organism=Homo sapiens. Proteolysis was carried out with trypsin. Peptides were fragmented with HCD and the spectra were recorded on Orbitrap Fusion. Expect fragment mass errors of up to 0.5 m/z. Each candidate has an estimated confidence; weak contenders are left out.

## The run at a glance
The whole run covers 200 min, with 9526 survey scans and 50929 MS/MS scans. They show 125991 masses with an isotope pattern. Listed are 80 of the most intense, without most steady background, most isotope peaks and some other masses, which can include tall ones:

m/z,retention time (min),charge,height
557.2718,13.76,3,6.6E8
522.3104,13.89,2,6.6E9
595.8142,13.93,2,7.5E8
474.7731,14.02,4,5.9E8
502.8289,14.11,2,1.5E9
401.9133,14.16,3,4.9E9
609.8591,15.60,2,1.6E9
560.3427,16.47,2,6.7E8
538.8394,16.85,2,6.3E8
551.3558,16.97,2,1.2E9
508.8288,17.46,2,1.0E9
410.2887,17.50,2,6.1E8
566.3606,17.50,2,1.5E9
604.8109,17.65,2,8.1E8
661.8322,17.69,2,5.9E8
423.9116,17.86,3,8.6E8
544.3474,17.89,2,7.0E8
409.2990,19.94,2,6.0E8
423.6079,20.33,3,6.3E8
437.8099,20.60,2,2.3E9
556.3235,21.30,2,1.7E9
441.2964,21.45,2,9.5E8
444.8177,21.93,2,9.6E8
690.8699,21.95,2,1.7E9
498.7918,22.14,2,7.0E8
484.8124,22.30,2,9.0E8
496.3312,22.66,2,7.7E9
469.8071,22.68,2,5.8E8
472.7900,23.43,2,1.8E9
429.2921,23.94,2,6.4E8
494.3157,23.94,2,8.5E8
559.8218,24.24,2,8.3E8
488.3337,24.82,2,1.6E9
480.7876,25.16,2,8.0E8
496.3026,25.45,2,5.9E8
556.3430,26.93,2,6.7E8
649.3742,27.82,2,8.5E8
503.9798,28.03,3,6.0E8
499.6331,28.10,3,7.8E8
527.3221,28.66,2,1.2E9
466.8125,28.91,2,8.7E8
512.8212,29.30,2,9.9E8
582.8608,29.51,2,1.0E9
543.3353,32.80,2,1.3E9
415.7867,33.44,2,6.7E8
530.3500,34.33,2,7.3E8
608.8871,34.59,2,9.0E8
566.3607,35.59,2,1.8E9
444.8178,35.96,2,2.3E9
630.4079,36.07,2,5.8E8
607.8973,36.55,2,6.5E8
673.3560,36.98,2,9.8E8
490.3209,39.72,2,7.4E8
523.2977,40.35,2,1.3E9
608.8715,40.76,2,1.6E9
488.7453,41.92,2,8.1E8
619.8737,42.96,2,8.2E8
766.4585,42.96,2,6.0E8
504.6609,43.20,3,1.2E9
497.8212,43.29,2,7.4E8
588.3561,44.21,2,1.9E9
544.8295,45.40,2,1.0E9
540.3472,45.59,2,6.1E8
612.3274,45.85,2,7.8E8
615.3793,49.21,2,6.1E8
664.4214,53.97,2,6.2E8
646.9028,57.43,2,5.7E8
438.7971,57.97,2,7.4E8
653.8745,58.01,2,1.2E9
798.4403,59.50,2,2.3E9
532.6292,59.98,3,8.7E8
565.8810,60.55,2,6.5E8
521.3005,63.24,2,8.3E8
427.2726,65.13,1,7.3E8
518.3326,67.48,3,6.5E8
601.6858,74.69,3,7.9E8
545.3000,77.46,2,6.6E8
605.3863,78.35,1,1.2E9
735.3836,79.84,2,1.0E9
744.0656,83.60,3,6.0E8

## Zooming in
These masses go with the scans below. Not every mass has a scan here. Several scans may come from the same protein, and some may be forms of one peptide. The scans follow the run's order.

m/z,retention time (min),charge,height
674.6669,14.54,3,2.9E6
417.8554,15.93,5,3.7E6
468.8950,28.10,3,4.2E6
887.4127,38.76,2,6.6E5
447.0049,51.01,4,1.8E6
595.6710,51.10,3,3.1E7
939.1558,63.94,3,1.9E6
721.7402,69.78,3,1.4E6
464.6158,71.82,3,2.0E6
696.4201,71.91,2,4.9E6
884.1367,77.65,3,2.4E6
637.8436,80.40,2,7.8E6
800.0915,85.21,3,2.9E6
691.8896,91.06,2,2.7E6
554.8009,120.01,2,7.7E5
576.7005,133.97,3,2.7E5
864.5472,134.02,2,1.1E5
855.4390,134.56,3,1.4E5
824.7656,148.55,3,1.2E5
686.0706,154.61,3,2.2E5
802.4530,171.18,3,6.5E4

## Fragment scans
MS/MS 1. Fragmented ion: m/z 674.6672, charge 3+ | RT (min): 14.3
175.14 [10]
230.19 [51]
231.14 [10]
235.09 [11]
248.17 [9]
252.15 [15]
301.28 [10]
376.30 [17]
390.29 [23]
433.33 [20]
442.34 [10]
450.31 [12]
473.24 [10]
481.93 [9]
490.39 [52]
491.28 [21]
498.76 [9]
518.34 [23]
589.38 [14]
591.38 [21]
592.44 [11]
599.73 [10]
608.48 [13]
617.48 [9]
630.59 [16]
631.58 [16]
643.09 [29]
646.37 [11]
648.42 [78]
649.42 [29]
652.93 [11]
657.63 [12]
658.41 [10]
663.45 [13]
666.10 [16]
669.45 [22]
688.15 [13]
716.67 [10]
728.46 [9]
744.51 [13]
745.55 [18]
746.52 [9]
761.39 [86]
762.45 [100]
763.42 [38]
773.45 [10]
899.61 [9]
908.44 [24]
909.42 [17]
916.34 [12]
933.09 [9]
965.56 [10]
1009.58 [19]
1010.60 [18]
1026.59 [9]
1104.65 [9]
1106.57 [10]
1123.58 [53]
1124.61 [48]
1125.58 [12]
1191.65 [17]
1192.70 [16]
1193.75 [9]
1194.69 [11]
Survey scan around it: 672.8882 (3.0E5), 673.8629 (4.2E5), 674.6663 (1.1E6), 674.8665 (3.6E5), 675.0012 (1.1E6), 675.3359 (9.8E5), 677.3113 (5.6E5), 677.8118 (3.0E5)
Assignment: (+229.16)-C(+57.02)QAGDFTNHNGTGGK(+229.16) - very high, 99%
Protein: Peptidyl-prolyl cis-trans isomerase F, mitochondrial (PPIF, P30405)
Matched peaks:
mz,ion
376.30,y1
390.29,b1
433.33,y2
450.31,y7++
490.39,y3
491.28,y3 M+1
518.34,b2
589.38,b3
591.38,y4
592.44,y4 M+1
631.58,y10++
646.37,b4
648.42,y5
649.42,y5 M+1
761.39,b5
762.45,y6
763.42,y6 M+1
899.61,y7
908.44,b6
909.42,b6 M+1
1009.58,b7
1123.58,b8
1124.61,b8 M+1

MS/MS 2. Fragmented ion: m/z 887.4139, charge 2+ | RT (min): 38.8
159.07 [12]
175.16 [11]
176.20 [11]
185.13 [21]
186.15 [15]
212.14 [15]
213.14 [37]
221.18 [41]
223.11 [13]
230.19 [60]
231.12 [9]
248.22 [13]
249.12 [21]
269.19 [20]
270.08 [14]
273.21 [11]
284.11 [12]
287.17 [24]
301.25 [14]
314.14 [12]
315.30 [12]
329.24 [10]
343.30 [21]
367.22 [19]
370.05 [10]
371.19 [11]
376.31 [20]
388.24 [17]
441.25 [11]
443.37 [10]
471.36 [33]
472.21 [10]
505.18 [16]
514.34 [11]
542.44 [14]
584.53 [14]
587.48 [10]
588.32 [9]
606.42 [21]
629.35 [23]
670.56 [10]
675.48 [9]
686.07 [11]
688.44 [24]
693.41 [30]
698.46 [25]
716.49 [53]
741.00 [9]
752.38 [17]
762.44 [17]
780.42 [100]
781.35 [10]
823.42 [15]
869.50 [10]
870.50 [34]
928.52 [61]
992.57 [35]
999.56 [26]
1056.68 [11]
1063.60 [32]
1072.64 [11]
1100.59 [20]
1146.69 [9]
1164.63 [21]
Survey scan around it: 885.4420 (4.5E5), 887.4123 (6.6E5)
Assignment: (+229.16)-AGM(+15.99)TSSPDATTGQTFG - moderate, 80%
Protein: Zinc finger protein 148 (ZNF148, Q9UQR1), if the peptide is right
Matched peaks:
mz,ion
223.11,y2
273.21,a1
301.25,b1
606.42,b4
675.48,b5-H2O
693.41,b5
752.38,a6
762.44,b6-H2O
780.42,b6
781.35,b6 M+1
992.57,b8
1063.60,b9
1146.69,b10-H2O
1164.63,b10

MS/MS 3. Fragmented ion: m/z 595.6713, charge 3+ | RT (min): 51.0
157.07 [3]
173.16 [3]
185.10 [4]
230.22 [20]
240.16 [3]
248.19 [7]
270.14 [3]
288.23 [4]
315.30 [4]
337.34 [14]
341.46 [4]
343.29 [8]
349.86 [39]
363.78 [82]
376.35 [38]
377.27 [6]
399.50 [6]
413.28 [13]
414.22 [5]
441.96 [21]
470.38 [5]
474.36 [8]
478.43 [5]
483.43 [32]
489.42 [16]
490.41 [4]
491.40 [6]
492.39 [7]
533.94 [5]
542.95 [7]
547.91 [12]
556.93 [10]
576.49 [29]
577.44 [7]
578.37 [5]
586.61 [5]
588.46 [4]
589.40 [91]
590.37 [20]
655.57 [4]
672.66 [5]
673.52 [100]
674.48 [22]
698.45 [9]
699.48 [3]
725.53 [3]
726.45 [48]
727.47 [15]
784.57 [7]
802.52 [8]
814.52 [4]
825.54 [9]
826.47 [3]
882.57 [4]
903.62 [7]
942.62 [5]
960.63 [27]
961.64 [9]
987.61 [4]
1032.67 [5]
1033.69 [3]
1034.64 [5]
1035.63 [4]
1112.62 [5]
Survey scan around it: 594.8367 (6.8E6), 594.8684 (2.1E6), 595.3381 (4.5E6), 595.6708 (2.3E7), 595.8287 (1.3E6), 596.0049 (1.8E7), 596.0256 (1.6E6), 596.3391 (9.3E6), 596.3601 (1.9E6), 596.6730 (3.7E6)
Assignment: (+229.16)-LMDHVGTEPSIK(+229.16) - very high, 99%
Protein: Dolichyl-diphosphooligosaccharide--protein glycosyltransferase subunit 2 (RPN2, P04844)
Matched peaks:
mz,ion
315.30,a1
337.34,y4++
343.29,b1
363.78,b4++
376.35,y1
377.27,y1 M+1
413.28,b5++
441.96,b6++
474.36,b2
483.43,b7-H2O++
489.42,y2
490.41,y2 M+1
492.39,b7++
547.91,b8-H2O++
556.93,b8++
576.49,y3
577.44,y3 M+1
589.40,b3
590.37,b3 M+1
655.57,y4-H2O
673.52,y4
674.48,y4 M+1
698.45,a4
726.45,b4
727.47,b4 M+1
784.57,y5-H2O
802.52,y5
825.54,b5
826.47,b5 M+1
882.57,b6
903.62,y6
942.62,y7-H2O
960.63,y7
961.64,y7 M+1
1112.62,b8

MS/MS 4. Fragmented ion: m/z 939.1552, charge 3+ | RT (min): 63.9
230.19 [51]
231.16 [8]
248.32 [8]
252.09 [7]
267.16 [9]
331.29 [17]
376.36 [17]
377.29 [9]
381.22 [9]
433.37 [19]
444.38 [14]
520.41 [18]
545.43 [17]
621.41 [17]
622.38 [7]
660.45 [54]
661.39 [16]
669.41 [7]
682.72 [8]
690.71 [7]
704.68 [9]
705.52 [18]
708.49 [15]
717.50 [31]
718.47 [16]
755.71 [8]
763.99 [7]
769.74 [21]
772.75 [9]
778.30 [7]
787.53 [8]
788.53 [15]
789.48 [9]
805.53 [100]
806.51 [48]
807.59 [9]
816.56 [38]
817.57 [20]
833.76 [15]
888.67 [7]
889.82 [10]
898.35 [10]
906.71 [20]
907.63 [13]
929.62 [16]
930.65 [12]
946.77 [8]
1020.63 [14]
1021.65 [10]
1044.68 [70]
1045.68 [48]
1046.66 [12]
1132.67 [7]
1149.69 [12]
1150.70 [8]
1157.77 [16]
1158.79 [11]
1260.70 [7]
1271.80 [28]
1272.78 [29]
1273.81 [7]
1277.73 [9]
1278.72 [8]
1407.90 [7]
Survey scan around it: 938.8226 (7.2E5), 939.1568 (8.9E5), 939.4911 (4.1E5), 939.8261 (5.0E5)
Assignment: (+229.16)-TLTDGVLDINHEQENTPSTSGK(+229.16) as its M+1 isotope - moderate, 75%; (+229.16)-TLTDGVLDIN(+0.98)HEQENTPSTSGK(+229.16) - very low, 10%
Protein: Liprin-alpha-1 (PPFIA1, Q13136)
Matched peaks (first sequence):
mz,ion
331.29,b1
376.36,y1
433.37,y2
444.38,b2
520.41,y3
545.43,b3
621.41,y4
622.38,y4 M+1
660.45,b4
661.39,b4 M+1
708.49,y5
717.50,b5
718.47,b5 M+1
769.74,b12++
772.75,y12++
787.53,y6-H2O
788.53,y6-NH3 or a6
805.53,y6
806.51,y6 M+1
816.56,b6
817.57,b6 M+1
833.76,b13++
888.67,y7-H2O
898.35,b14++
906.71,y7
907.63,y7 M+1
929.62,b7
930.65,b7 M+1
1020.63,y8
1021.65,y8 M+1
1044.68,b8
1045.68,b8 M+1
1132.67,y9-NH3
1149.69,y9
1150.70,y9 M+1
1157.77,b9
1158.79,b9 M+1
1260.70,y10-NH3
1271.80,b10
1277.73,y10
1278.72,y10 M+1

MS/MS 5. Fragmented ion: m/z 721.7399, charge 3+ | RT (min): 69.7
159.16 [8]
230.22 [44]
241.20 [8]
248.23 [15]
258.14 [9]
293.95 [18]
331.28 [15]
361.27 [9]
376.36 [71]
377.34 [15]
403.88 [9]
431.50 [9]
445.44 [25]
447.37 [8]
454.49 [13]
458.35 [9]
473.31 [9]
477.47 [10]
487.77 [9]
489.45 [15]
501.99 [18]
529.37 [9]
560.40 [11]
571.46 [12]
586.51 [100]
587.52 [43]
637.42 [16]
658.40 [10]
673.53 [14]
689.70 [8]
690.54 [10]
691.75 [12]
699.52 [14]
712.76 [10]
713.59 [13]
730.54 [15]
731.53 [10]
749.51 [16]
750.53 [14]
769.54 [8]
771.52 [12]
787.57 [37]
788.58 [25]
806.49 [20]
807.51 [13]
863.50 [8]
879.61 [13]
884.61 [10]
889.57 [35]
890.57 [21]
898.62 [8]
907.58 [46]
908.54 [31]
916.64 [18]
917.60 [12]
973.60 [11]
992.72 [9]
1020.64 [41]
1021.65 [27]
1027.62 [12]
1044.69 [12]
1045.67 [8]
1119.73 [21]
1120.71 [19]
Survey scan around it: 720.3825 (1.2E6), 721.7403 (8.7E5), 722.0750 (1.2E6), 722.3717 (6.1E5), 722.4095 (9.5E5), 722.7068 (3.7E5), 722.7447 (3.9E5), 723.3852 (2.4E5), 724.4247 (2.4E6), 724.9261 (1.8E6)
Assignment: (+229.16)-TPTGYGTLVQEGGSPIK(+229.16) - very high, 99%
Protein: Succinyl-CoA:3-ketoacid coenzyme A transferase 1, mitochondrial (OXCT1, P55809)
Matched peaks:
mz,ion
293.95,y3++ or b4++
331.28,b1
376.36,y1
377.34,y1 M+1
489.45,y2
501.99,b8-H2O++
529.37,b3
560.40,b9++
586.51,y3
587.52,y3 M+1
673.53,y4
730.54,y5
749.51,b5
769.54,y6-H2O
787.57,y6
806.49,b6
807.51,b6 M+1
889.57,b7-H2O
890.57,b7-H2O M+1
898.62,y7-H2O
907.58,b7
908.54,b7 M+1
916.64,y7
917.60,y7 M+1
1020.64,b8
1021.65,b8 M+1
1027.62,y8-NH3
1044.69,y8
1045.67,y8 M+1
1119.73,b9
1120.71,b9 M+1

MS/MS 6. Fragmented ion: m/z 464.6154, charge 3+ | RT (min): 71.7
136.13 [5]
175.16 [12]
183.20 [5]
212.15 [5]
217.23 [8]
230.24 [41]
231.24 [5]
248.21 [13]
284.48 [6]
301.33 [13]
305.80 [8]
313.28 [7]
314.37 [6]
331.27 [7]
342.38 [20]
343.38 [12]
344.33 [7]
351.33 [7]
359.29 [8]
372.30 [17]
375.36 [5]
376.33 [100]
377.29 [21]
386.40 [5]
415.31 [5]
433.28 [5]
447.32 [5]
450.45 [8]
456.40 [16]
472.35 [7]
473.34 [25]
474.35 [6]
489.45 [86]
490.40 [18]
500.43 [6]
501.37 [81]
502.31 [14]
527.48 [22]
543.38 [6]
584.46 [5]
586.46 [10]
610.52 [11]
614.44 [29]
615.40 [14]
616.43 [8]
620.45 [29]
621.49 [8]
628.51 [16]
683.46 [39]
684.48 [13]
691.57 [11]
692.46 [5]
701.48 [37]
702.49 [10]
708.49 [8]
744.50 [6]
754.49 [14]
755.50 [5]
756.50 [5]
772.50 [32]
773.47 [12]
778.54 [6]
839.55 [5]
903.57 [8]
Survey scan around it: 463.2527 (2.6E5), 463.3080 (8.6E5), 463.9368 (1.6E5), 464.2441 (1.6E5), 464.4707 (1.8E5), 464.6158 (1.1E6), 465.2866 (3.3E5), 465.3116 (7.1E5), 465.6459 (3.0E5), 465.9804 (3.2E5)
Assignment: (+229.16)-AAEISAMLK(+229.16) - very high, 99%
Protein: Ribonucleases P/MRP protein subunit POP1 (POP1, Q99575)
Matched peaks:
mz,ion
301.33,b1
342.38,b5-H2O++
351.33,b5++
359.29,y1-NH3
372.30,b2
376.33,y1
377.29,y1 M+1
472.35,y2-NH3
473.34,a3
489.45,y2
490.40,y2 M+1
501.37,b3
502.31,b3 M+1
614.44,b4
615.40,b4 M+1
620.45,y3
621.49,y3 M+1
683.46,b5-H2O
684.48,b5-H2O M+1
691.57,y4
692.46,y4 M+1
701.48,b5
702.49,b5 M+1
754.49,b6-H2O
755.50,b6-H2O M+1
772.50,b6
773.47,b6 M+1
778.54,y5
903.57,b7

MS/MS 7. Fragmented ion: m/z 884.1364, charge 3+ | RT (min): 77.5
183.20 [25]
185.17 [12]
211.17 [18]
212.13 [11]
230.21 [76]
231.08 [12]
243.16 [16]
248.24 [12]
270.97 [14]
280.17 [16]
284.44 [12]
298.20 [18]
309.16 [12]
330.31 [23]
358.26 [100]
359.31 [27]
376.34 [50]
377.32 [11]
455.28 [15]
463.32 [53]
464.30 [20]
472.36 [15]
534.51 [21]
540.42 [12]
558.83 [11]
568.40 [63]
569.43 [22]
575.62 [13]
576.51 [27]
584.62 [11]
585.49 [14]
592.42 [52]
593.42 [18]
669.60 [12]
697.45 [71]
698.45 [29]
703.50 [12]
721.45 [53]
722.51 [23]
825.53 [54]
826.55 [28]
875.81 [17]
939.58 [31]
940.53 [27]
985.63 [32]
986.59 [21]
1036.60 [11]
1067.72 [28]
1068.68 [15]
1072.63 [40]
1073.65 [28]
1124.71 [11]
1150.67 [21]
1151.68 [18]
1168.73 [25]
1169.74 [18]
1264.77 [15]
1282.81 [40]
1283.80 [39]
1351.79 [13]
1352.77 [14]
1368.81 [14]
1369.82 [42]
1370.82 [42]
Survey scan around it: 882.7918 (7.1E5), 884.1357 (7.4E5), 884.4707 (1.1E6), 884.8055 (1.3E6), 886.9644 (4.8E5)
Assignment: (+229.16)-QPLEQNQTISPLSTYEESK(+229.16) - very high, 99%
Protein: Zinc finger protein 148 (ZNF148, Q9UQR1)
Matched peaks:
mz,ion
330.31,a1
358.26,b1
376.34,y1
377.32,y1 M+1
455.28,b2
463.32,y2
464.30,y2 M+1
534.51,b7++
540.42,a3
568.40,b3
569.43,b3 M+1
592.42,y3
593.42,y3 M+1
697.45,b4
698.45,b4 M+1
703.50,y4-H2O
721.45,y4
722.51,y4 M+1
825.53,b5
826.55,b5 M+1
939.58,b6
985.63,y6
986.59,y6 M+1
1067.72,b7
1068.68,b7 M+1
1072.63,y7
1073.65,y7 M+1
1150.67,b8-H2O
1168.73,b8
1169.74,b8 M+1
1264.77,y9-H2O or b9-NH3
1282.81,y9
1283.80,y9 M+1
1351.79,y10-H2O or b10-NH3
1352.77,y10-NH3
1368.81,b10
1369.82,y10
1370.82,y10 M+1

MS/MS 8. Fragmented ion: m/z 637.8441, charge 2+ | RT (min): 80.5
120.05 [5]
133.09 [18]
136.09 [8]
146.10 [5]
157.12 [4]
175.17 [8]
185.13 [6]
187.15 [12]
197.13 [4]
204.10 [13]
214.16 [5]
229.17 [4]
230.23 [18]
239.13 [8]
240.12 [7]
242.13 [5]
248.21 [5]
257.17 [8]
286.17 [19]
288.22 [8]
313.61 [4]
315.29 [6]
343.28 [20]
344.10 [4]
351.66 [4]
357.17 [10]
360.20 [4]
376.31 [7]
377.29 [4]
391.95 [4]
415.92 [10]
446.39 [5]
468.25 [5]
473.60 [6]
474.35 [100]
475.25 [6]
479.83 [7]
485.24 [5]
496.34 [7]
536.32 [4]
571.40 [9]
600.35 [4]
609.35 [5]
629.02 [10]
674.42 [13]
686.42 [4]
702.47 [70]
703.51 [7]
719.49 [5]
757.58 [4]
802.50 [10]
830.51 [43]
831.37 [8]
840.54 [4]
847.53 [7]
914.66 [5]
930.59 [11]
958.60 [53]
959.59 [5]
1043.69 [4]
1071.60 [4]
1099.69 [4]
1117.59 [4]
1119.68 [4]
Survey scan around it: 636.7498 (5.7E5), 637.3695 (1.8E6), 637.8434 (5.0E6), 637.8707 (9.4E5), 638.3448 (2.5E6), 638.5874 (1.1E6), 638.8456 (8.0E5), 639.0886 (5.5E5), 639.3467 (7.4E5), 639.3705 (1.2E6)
Assignment: (+229.16)-LMPMQQIAN - very high, 98%
Protein: Succinyl-CoA:3-ketoacid coenzyme A transferase 1, mitochondrial (OXCT1, P55809)
Matched peaks:
mz,ion
133.09,y1
187.15,y2-NH3
204.10,y2
315.29,a1
343.28,b1
446.39,a2
474.35,b2
475.25,b2 M+1
571.40,b3
629.02,p-H2O++
674.42,a4
686.42,y6-H2O
702.47,b4
703.51,b4 M+1
802.50,a5
830.51,b5
831.37,b5 M+1
930.59,a6
958.60,b6
959.59,b6 M+1
1043.69,a7
1071.60,b7

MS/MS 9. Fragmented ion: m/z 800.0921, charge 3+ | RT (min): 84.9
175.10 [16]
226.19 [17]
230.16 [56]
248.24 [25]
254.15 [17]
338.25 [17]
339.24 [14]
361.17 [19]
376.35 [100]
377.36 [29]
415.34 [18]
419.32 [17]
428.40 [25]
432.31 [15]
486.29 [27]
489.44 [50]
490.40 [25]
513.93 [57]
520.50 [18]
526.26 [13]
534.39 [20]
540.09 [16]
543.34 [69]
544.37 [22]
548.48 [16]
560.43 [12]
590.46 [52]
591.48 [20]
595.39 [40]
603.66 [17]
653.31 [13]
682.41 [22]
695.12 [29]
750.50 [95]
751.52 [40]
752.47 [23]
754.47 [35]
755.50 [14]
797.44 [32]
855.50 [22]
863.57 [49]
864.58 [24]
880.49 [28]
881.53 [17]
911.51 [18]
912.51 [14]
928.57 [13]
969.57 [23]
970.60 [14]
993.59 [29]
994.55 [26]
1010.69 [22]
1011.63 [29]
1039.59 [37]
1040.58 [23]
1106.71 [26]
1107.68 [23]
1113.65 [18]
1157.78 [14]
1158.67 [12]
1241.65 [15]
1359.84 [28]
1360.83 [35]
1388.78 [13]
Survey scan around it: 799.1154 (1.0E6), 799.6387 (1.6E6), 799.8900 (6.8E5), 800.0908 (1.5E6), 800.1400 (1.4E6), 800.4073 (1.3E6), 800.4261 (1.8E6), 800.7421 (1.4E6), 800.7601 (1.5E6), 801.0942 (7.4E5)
Assignment: (+229.16)-ANAGPNTNGSQFFIC(+57.02)TIK(+229.16) - very high, 99%
Protein: Peptidyl-prolyl cis-trans isomerase F, mitochondrial (PPIF, P30405)
Matched peaks:
mz,ion
376.35,y1
377.36,y1 M+1
415.34,b2
428.40,b7++
432.31,y5++
486.29,b3
489.44,y2
513.93,b9++
526.26,b4-NH3
543.34,b4
544.37,b4 M+1
548.48,b10-H2O++
590.46,y3
591.48,y3 M+1
695.12,b12++
750.50,y4
751.52,y4 M+1
754.47,b6
755.50,b6 M+1
855.50,b7
863.57,y5
864.58,y5 M+1
928.57,y14++
969.57,b8
970.60,b8 M+1
993.59,y6-NH3
1010.69,y6
1113.65,b10
1157.78,y7
1158.67,y7 M+1
1241.65,b11
1388.78,b12

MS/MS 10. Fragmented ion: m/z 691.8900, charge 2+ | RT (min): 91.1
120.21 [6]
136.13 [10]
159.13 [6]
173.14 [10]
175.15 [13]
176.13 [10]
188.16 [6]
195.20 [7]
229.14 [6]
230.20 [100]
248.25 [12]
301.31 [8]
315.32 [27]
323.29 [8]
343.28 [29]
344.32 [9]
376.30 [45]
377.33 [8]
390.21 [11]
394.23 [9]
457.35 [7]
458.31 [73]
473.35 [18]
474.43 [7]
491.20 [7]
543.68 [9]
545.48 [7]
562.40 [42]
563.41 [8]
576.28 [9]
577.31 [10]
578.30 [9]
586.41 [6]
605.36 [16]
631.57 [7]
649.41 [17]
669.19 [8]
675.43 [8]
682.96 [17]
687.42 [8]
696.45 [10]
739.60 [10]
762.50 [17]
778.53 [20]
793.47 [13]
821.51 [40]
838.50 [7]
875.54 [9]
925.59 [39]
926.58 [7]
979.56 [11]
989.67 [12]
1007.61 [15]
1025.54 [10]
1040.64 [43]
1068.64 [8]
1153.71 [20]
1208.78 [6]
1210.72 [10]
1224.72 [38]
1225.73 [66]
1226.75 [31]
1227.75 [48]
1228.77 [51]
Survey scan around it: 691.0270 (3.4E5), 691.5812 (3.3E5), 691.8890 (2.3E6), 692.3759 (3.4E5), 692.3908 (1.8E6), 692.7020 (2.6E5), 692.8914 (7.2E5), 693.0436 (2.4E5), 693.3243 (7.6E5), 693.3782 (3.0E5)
Assignment: (+229.16)-IDFSEWK(+229.16) - high, 95%
Protein: E3 ubiquitin-protein ligase MGRN1 (MGRN1, O60291)
Matched peaks:
mz,ion
120.21,immonium F
159.13,immonium W
315.32,a1
343.28,b1
376.30,y1
377.33,y1 M+1
458.31,b2
545.48,y2-NH3
562.40,y2
563.41,y2 M+1
577.31,a3
605.36,b3
682.96,p-H2O++
778.53,y4
793.47,a5
821.51,b5
925.59,y5
926.58,y5 M+1
979.56,a6
1007.61,b6
1040.64,y6

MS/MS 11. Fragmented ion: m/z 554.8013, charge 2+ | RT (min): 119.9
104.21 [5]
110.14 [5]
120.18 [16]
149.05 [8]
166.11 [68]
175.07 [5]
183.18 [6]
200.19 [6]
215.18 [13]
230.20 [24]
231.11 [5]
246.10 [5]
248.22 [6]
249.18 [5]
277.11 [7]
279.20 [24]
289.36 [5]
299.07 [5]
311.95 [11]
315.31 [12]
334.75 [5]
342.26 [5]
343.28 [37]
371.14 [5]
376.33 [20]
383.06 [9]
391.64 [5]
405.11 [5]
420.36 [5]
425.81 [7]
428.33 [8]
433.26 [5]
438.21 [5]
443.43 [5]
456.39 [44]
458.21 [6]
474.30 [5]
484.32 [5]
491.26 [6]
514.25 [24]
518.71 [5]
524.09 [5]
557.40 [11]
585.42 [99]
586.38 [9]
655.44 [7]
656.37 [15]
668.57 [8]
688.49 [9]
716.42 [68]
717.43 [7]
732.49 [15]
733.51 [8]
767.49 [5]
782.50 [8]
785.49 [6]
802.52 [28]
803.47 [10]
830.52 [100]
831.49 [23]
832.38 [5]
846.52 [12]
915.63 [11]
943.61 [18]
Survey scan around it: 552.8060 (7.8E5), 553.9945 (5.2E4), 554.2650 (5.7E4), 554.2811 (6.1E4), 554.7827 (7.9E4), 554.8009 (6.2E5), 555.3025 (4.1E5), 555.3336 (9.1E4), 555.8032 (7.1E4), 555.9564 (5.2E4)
Assignment: (+229.16)-LLEMNLM(+15.99) - very high, 99%
Protein: Clathrin heavy chain 1 (CLTC, Q00610)
Matched peaks:
mz,ion
104.21,immonium M
149.05,y1-NH3
166.11,y1
279.20,y2
315.31,a1
343.28,b1
428.33,a2
456.39,b2
557.40,a3
585.42,b3
586.38,b3 M+1
688.49,a4
716.42,b4
717.43,b4 M+1
802.52,a5
830.52,b5
831.49,b5 M+1
915.63,a6
943.61,b6

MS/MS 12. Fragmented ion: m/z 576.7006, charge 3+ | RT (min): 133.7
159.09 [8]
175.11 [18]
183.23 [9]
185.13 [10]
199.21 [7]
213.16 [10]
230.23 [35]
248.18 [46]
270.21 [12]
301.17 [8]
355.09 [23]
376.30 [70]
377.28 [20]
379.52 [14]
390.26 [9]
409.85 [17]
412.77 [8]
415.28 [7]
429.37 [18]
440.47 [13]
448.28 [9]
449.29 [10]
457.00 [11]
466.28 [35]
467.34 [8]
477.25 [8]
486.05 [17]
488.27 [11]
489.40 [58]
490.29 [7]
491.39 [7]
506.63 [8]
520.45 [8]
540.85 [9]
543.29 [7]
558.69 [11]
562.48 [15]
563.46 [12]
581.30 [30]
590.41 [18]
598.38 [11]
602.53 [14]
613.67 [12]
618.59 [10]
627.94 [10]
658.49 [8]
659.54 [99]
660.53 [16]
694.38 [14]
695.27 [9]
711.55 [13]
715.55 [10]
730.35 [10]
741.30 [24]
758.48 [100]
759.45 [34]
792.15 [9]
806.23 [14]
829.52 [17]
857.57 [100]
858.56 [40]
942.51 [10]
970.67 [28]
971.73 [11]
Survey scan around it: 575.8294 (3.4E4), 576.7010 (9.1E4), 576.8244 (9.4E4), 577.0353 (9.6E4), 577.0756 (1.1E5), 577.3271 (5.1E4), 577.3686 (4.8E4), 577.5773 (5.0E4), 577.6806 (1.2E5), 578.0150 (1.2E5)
Assignment: (+229.16)-C(+57.02)LSPAVIVGLLK(+229.16) - very high, 99%
Protein: D-3-phosphoglycerate dehydrogenase (PHGDH, O43175)
Matched peaks:
mz,ion
376.30,y1
377.28,y1 M+1
390.26,b1
429.37,b6++
486.05,y7++ or b7++
489.40,y2
490.29,y2 M+1
562.48,a3
590.41,b3
602.53,y3
613.67,y10++
659.54,y4
660.53,y4 M+1
758.48,b5
759.45,b5 M+1
857.57,b6
858.56,b6 M+1
970.67,b7 or y7

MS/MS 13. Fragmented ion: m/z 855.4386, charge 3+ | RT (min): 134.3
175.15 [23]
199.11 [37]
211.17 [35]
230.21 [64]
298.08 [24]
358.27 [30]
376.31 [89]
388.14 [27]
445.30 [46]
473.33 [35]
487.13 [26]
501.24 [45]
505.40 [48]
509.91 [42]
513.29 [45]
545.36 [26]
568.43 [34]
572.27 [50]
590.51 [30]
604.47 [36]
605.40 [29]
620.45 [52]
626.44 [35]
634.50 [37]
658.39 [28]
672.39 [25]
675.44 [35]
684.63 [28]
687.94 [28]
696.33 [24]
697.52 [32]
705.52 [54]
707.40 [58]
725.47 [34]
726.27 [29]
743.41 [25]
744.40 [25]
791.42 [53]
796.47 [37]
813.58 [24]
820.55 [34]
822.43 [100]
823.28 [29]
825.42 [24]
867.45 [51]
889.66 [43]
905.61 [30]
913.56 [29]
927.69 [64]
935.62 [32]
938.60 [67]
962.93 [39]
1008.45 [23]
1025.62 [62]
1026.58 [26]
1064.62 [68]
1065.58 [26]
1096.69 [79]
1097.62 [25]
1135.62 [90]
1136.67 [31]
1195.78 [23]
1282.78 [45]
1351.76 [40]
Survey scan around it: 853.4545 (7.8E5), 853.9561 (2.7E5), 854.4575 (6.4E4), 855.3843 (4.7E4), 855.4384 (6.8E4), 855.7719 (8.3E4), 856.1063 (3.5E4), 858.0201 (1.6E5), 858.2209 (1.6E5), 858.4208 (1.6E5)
Assignment: (+229.16)-NFESLS(+27.99)EAFSVASAAAVLSHNR - high, 85%
Protein: Dolichyl-diphosphooligosaccharide--protein glycosyltransferase subunit 2 (RPN2, P04844)
Matched peaks:
mz,ion
175.15,y1
473.33,b2-H2O
501.24,y15+++
513.29,y4
620.45,b3
626.44,y5
707.40,b4
725.47,y6
796.47,y7
820.55,b5
867.45,y8
935.62,b6
938.60,y9
1025.62,y10
1064.62,b7
1065.58,b7 M+1
1096.69,y11
1097.62,y11 M+1
1135.62,b8
1136.67,b8 M+1
1195.78,y12 or b21++
1282.78,y13

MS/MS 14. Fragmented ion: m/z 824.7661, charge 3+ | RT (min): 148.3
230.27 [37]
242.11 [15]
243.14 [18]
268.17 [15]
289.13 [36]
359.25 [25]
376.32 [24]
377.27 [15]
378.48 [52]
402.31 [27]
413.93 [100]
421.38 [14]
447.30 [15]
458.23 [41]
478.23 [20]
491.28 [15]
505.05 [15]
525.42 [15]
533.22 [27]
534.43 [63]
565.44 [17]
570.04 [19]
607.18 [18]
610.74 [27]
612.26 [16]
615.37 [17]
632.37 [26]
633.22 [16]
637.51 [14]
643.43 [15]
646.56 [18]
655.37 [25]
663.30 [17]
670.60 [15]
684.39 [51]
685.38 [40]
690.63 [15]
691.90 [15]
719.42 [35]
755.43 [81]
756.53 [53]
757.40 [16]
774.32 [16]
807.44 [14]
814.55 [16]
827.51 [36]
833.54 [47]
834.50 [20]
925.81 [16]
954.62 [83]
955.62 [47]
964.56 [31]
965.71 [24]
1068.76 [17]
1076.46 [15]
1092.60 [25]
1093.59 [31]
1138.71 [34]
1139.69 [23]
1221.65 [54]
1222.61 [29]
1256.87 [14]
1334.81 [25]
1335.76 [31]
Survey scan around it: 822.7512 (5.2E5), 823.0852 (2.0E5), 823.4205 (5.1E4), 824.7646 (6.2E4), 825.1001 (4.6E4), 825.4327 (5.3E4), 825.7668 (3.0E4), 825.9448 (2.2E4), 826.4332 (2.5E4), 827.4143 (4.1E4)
Assignment: (+229.16)-EVPEAAQLALEQMNSVMLGGR - very high, 99%
Protein: Poly(U)-binding-splicing factor PUF60 (PUF60, Q9UHX1)
Matched peaks:
mz,ion
289.13,y3
359.25,b1
402.31,y4
413.93,b6++
458.23,b2
533.22,y5
615.37,y6-NH3
632.37,y6
684.39,b4
719.42,y7
755.43,b5
833.54,y8
834.50,y8 M+1
954.62,b7
955.62,b7 M+1
964.56,y9
965.71,y9 M+1
1092.60,y10 or b18++
1138.71,b9
1139.69,b9 M+1
1221.65,y11
1222.61,y11 M+1
1334.81,y12

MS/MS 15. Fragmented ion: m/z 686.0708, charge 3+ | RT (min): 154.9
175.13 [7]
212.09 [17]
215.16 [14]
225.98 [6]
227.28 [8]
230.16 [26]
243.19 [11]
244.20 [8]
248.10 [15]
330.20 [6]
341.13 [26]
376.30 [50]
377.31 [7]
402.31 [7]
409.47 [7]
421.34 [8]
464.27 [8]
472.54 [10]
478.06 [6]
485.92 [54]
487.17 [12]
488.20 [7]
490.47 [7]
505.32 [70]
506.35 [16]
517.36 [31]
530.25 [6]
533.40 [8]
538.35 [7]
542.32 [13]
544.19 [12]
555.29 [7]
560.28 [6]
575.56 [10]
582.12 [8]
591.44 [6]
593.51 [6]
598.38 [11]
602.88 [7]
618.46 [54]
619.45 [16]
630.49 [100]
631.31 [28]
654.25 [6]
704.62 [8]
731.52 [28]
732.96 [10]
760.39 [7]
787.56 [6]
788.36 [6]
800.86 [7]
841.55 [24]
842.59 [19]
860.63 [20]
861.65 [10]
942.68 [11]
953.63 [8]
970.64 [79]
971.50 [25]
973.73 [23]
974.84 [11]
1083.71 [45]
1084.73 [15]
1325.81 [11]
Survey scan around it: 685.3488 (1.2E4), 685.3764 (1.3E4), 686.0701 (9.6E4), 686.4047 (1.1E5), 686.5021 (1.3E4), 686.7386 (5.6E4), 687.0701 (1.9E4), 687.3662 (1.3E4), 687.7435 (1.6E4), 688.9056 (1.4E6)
Assignment: (+229.16)-TADLPNELIELLEK(+229.16) - very high, 99%
Protein: Clathrin heavy chain 1 (CLTC, Q00610) (or a close relative)
Matched peaks:
mz,ion
376.30,y1
377.31,y1 M+1
402.31,b2
485.92,b7++
505.32,y2
506.35,y2 M+1
517.36,b3
533.40,b8-H2O++
542.32,b8++
544.19,y7++
618.46,y3
619.45,y3 M+1
630.49,b4
631.31,b4 M+1
731.52,y4
841.55,b6
860.63,y5
861.65,y5 M+1
953.63,b7-NH3
970.64,b7
971.50,b7 M+1
973.73,y6
974.84,y6 M+1
1083.71,b8
1084.73,b8 M+1
1325.81,b10

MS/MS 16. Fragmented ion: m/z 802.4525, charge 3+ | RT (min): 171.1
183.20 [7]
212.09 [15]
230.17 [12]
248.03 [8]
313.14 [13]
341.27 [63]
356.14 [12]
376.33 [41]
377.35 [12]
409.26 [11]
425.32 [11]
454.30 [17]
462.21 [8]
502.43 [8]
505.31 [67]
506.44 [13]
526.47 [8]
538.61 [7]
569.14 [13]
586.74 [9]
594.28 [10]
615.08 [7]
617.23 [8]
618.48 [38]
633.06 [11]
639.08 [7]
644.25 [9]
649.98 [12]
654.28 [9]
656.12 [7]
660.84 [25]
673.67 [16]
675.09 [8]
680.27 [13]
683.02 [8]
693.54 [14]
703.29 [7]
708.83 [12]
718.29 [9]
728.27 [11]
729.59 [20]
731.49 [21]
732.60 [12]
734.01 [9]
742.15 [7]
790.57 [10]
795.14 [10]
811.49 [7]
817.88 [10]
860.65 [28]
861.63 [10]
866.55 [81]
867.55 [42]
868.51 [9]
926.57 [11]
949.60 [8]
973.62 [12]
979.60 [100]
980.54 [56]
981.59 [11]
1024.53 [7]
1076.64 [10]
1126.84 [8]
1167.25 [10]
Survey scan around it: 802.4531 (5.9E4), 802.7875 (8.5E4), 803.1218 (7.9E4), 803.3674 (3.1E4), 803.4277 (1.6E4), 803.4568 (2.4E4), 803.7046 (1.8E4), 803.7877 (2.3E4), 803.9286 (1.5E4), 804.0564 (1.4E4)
Compared with scan 15, the neutral mass is about 349.15 Da heavier. Recurring here: that scan's y1, y2, y3, y4, y5 and y6. Shifted by that mass: that scan's b3 to 866.55 (b6 here).
Assignment: (+229.16)-AFMTADLPNELIELLEK(+229.16) - very high, 99%
Protein: Clathrin heavy chain 1 (CLTC, Q00610) (or a close relative)
Matched peaks:
mz,ion
376.33,y1
377.35,y1 M+1
505.31,y2
506.44,y2 M+1
618.48,y3
680.27,b4
731.49,y4
732.60,y4 M+1
860.65,y5
861.63,y5 M+1
866.55,b6
867.55,b6 M+1
973.62,y6
979.60,b7 or y15++
1076.64,b8

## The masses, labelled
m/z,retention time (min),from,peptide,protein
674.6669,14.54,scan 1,(+229.16)-C(+57.02)QAGDFTNHNGTGGK(+229.16),PPIF
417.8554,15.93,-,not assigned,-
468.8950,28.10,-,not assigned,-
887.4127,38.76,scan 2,(+229.16)-AGM(+15.99)TSSPDATTGQTFG (uncertain),"ZNF148, if the peptide is right"
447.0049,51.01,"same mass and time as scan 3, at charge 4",(+229.16)-LMDHVGTEPSIK(+229.16),RPN2
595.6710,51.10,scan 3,(+229.16)-LMDHVGTEPSIK(+229.16),RPN2
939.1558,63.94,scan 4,(+229.16)-TLTDGVLDINHEQENTPSTSGK(+229.16) as its M+1 isotope (modification uncertain),PPFIA1
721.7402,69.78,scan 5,(+229.16)-TPTGYGTLVQEGGSPIK(+229.16),OXCT1
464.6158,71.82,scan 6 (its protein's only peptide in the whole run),(+229.16)-AAEISAMLK(+229.16),POP1 (rests on one peptide)
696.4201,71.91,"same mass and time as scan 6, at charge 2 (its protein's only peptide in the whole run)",(+229.16)-AAEISAMLK(+229.16),POP1 (rests on one peptide)
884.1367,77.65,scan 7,(+229.16)-QPLEQNQTISPLSTYEESK(+229.16),ZNF148
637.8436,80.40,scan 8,(+229.16)-LMPMQQIAN,OXCT1
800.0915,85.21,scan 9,(+229.16)-ANAGPNTNGSQFFIC(+57.02)TIK(+229.16),PPIF
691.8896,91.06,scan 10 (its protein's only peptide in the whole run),(+229.16)-IDFSEWK(+229.16),MGRN1 (rests on one peptide)
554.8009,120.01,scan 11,(+229.16)-LLEMNLM(+15.99),CLTC
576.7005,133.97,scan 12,(+229.16)-C(+57.02)LSPAVIVGLLK(+229.16),PHGDH
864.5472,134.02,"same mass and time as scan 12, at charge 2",(+229.16)-C(+57.02)LSPAVIVGLLK(+229.16),PHGDH
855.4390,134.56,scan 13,(+229.16)-NFESLS(+27.99)EAFSVASAAAVLSHNR,RPN2
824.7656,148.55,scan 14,(+229.16)-EVPEAAQLALEQMNSVMLGGR,PUF60
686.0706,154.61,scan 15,(+229.16)-TADLPNELIELLEK(+229.16),CLTC (or a close relative)
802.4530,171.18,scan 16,(+229.16)-AFMTADLPNELIELLEK(+229.16),CLTC (or a close relative)

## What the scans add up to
- Scans 1 and 9: 2 peptides of Peptidyl-prolyl cis-trans isomerase F, mitochondrial (PPIF, P30405). These scans cover residues 104-118 and 143-160 of its 207 residues.
- Scans 3 and 13: 2 peptides of Dolichyl-diphosphooligosaccharide--protein glycosyltransferase subunit 2 (RPN2, P04844). These scans cover residues 218-229 and 245-266 of its 631 residues.
- Scans 5 and 8: 2 peptides of Succinyl-CoA:3-ketoacid coenzyme A transferase 1, mitochondrial (OXCT1, P55809). These scans cover residues 157-173 and 512-520 of its 520 residues.
- Scans 11, 15 and 16: 3 peptides of Clathrin heavy chain 1 (CLTC, Q00610). These scans cover residues 584-590 and 994-1010 of its 1675 residues. 2 of the peptides could also come from a close relative.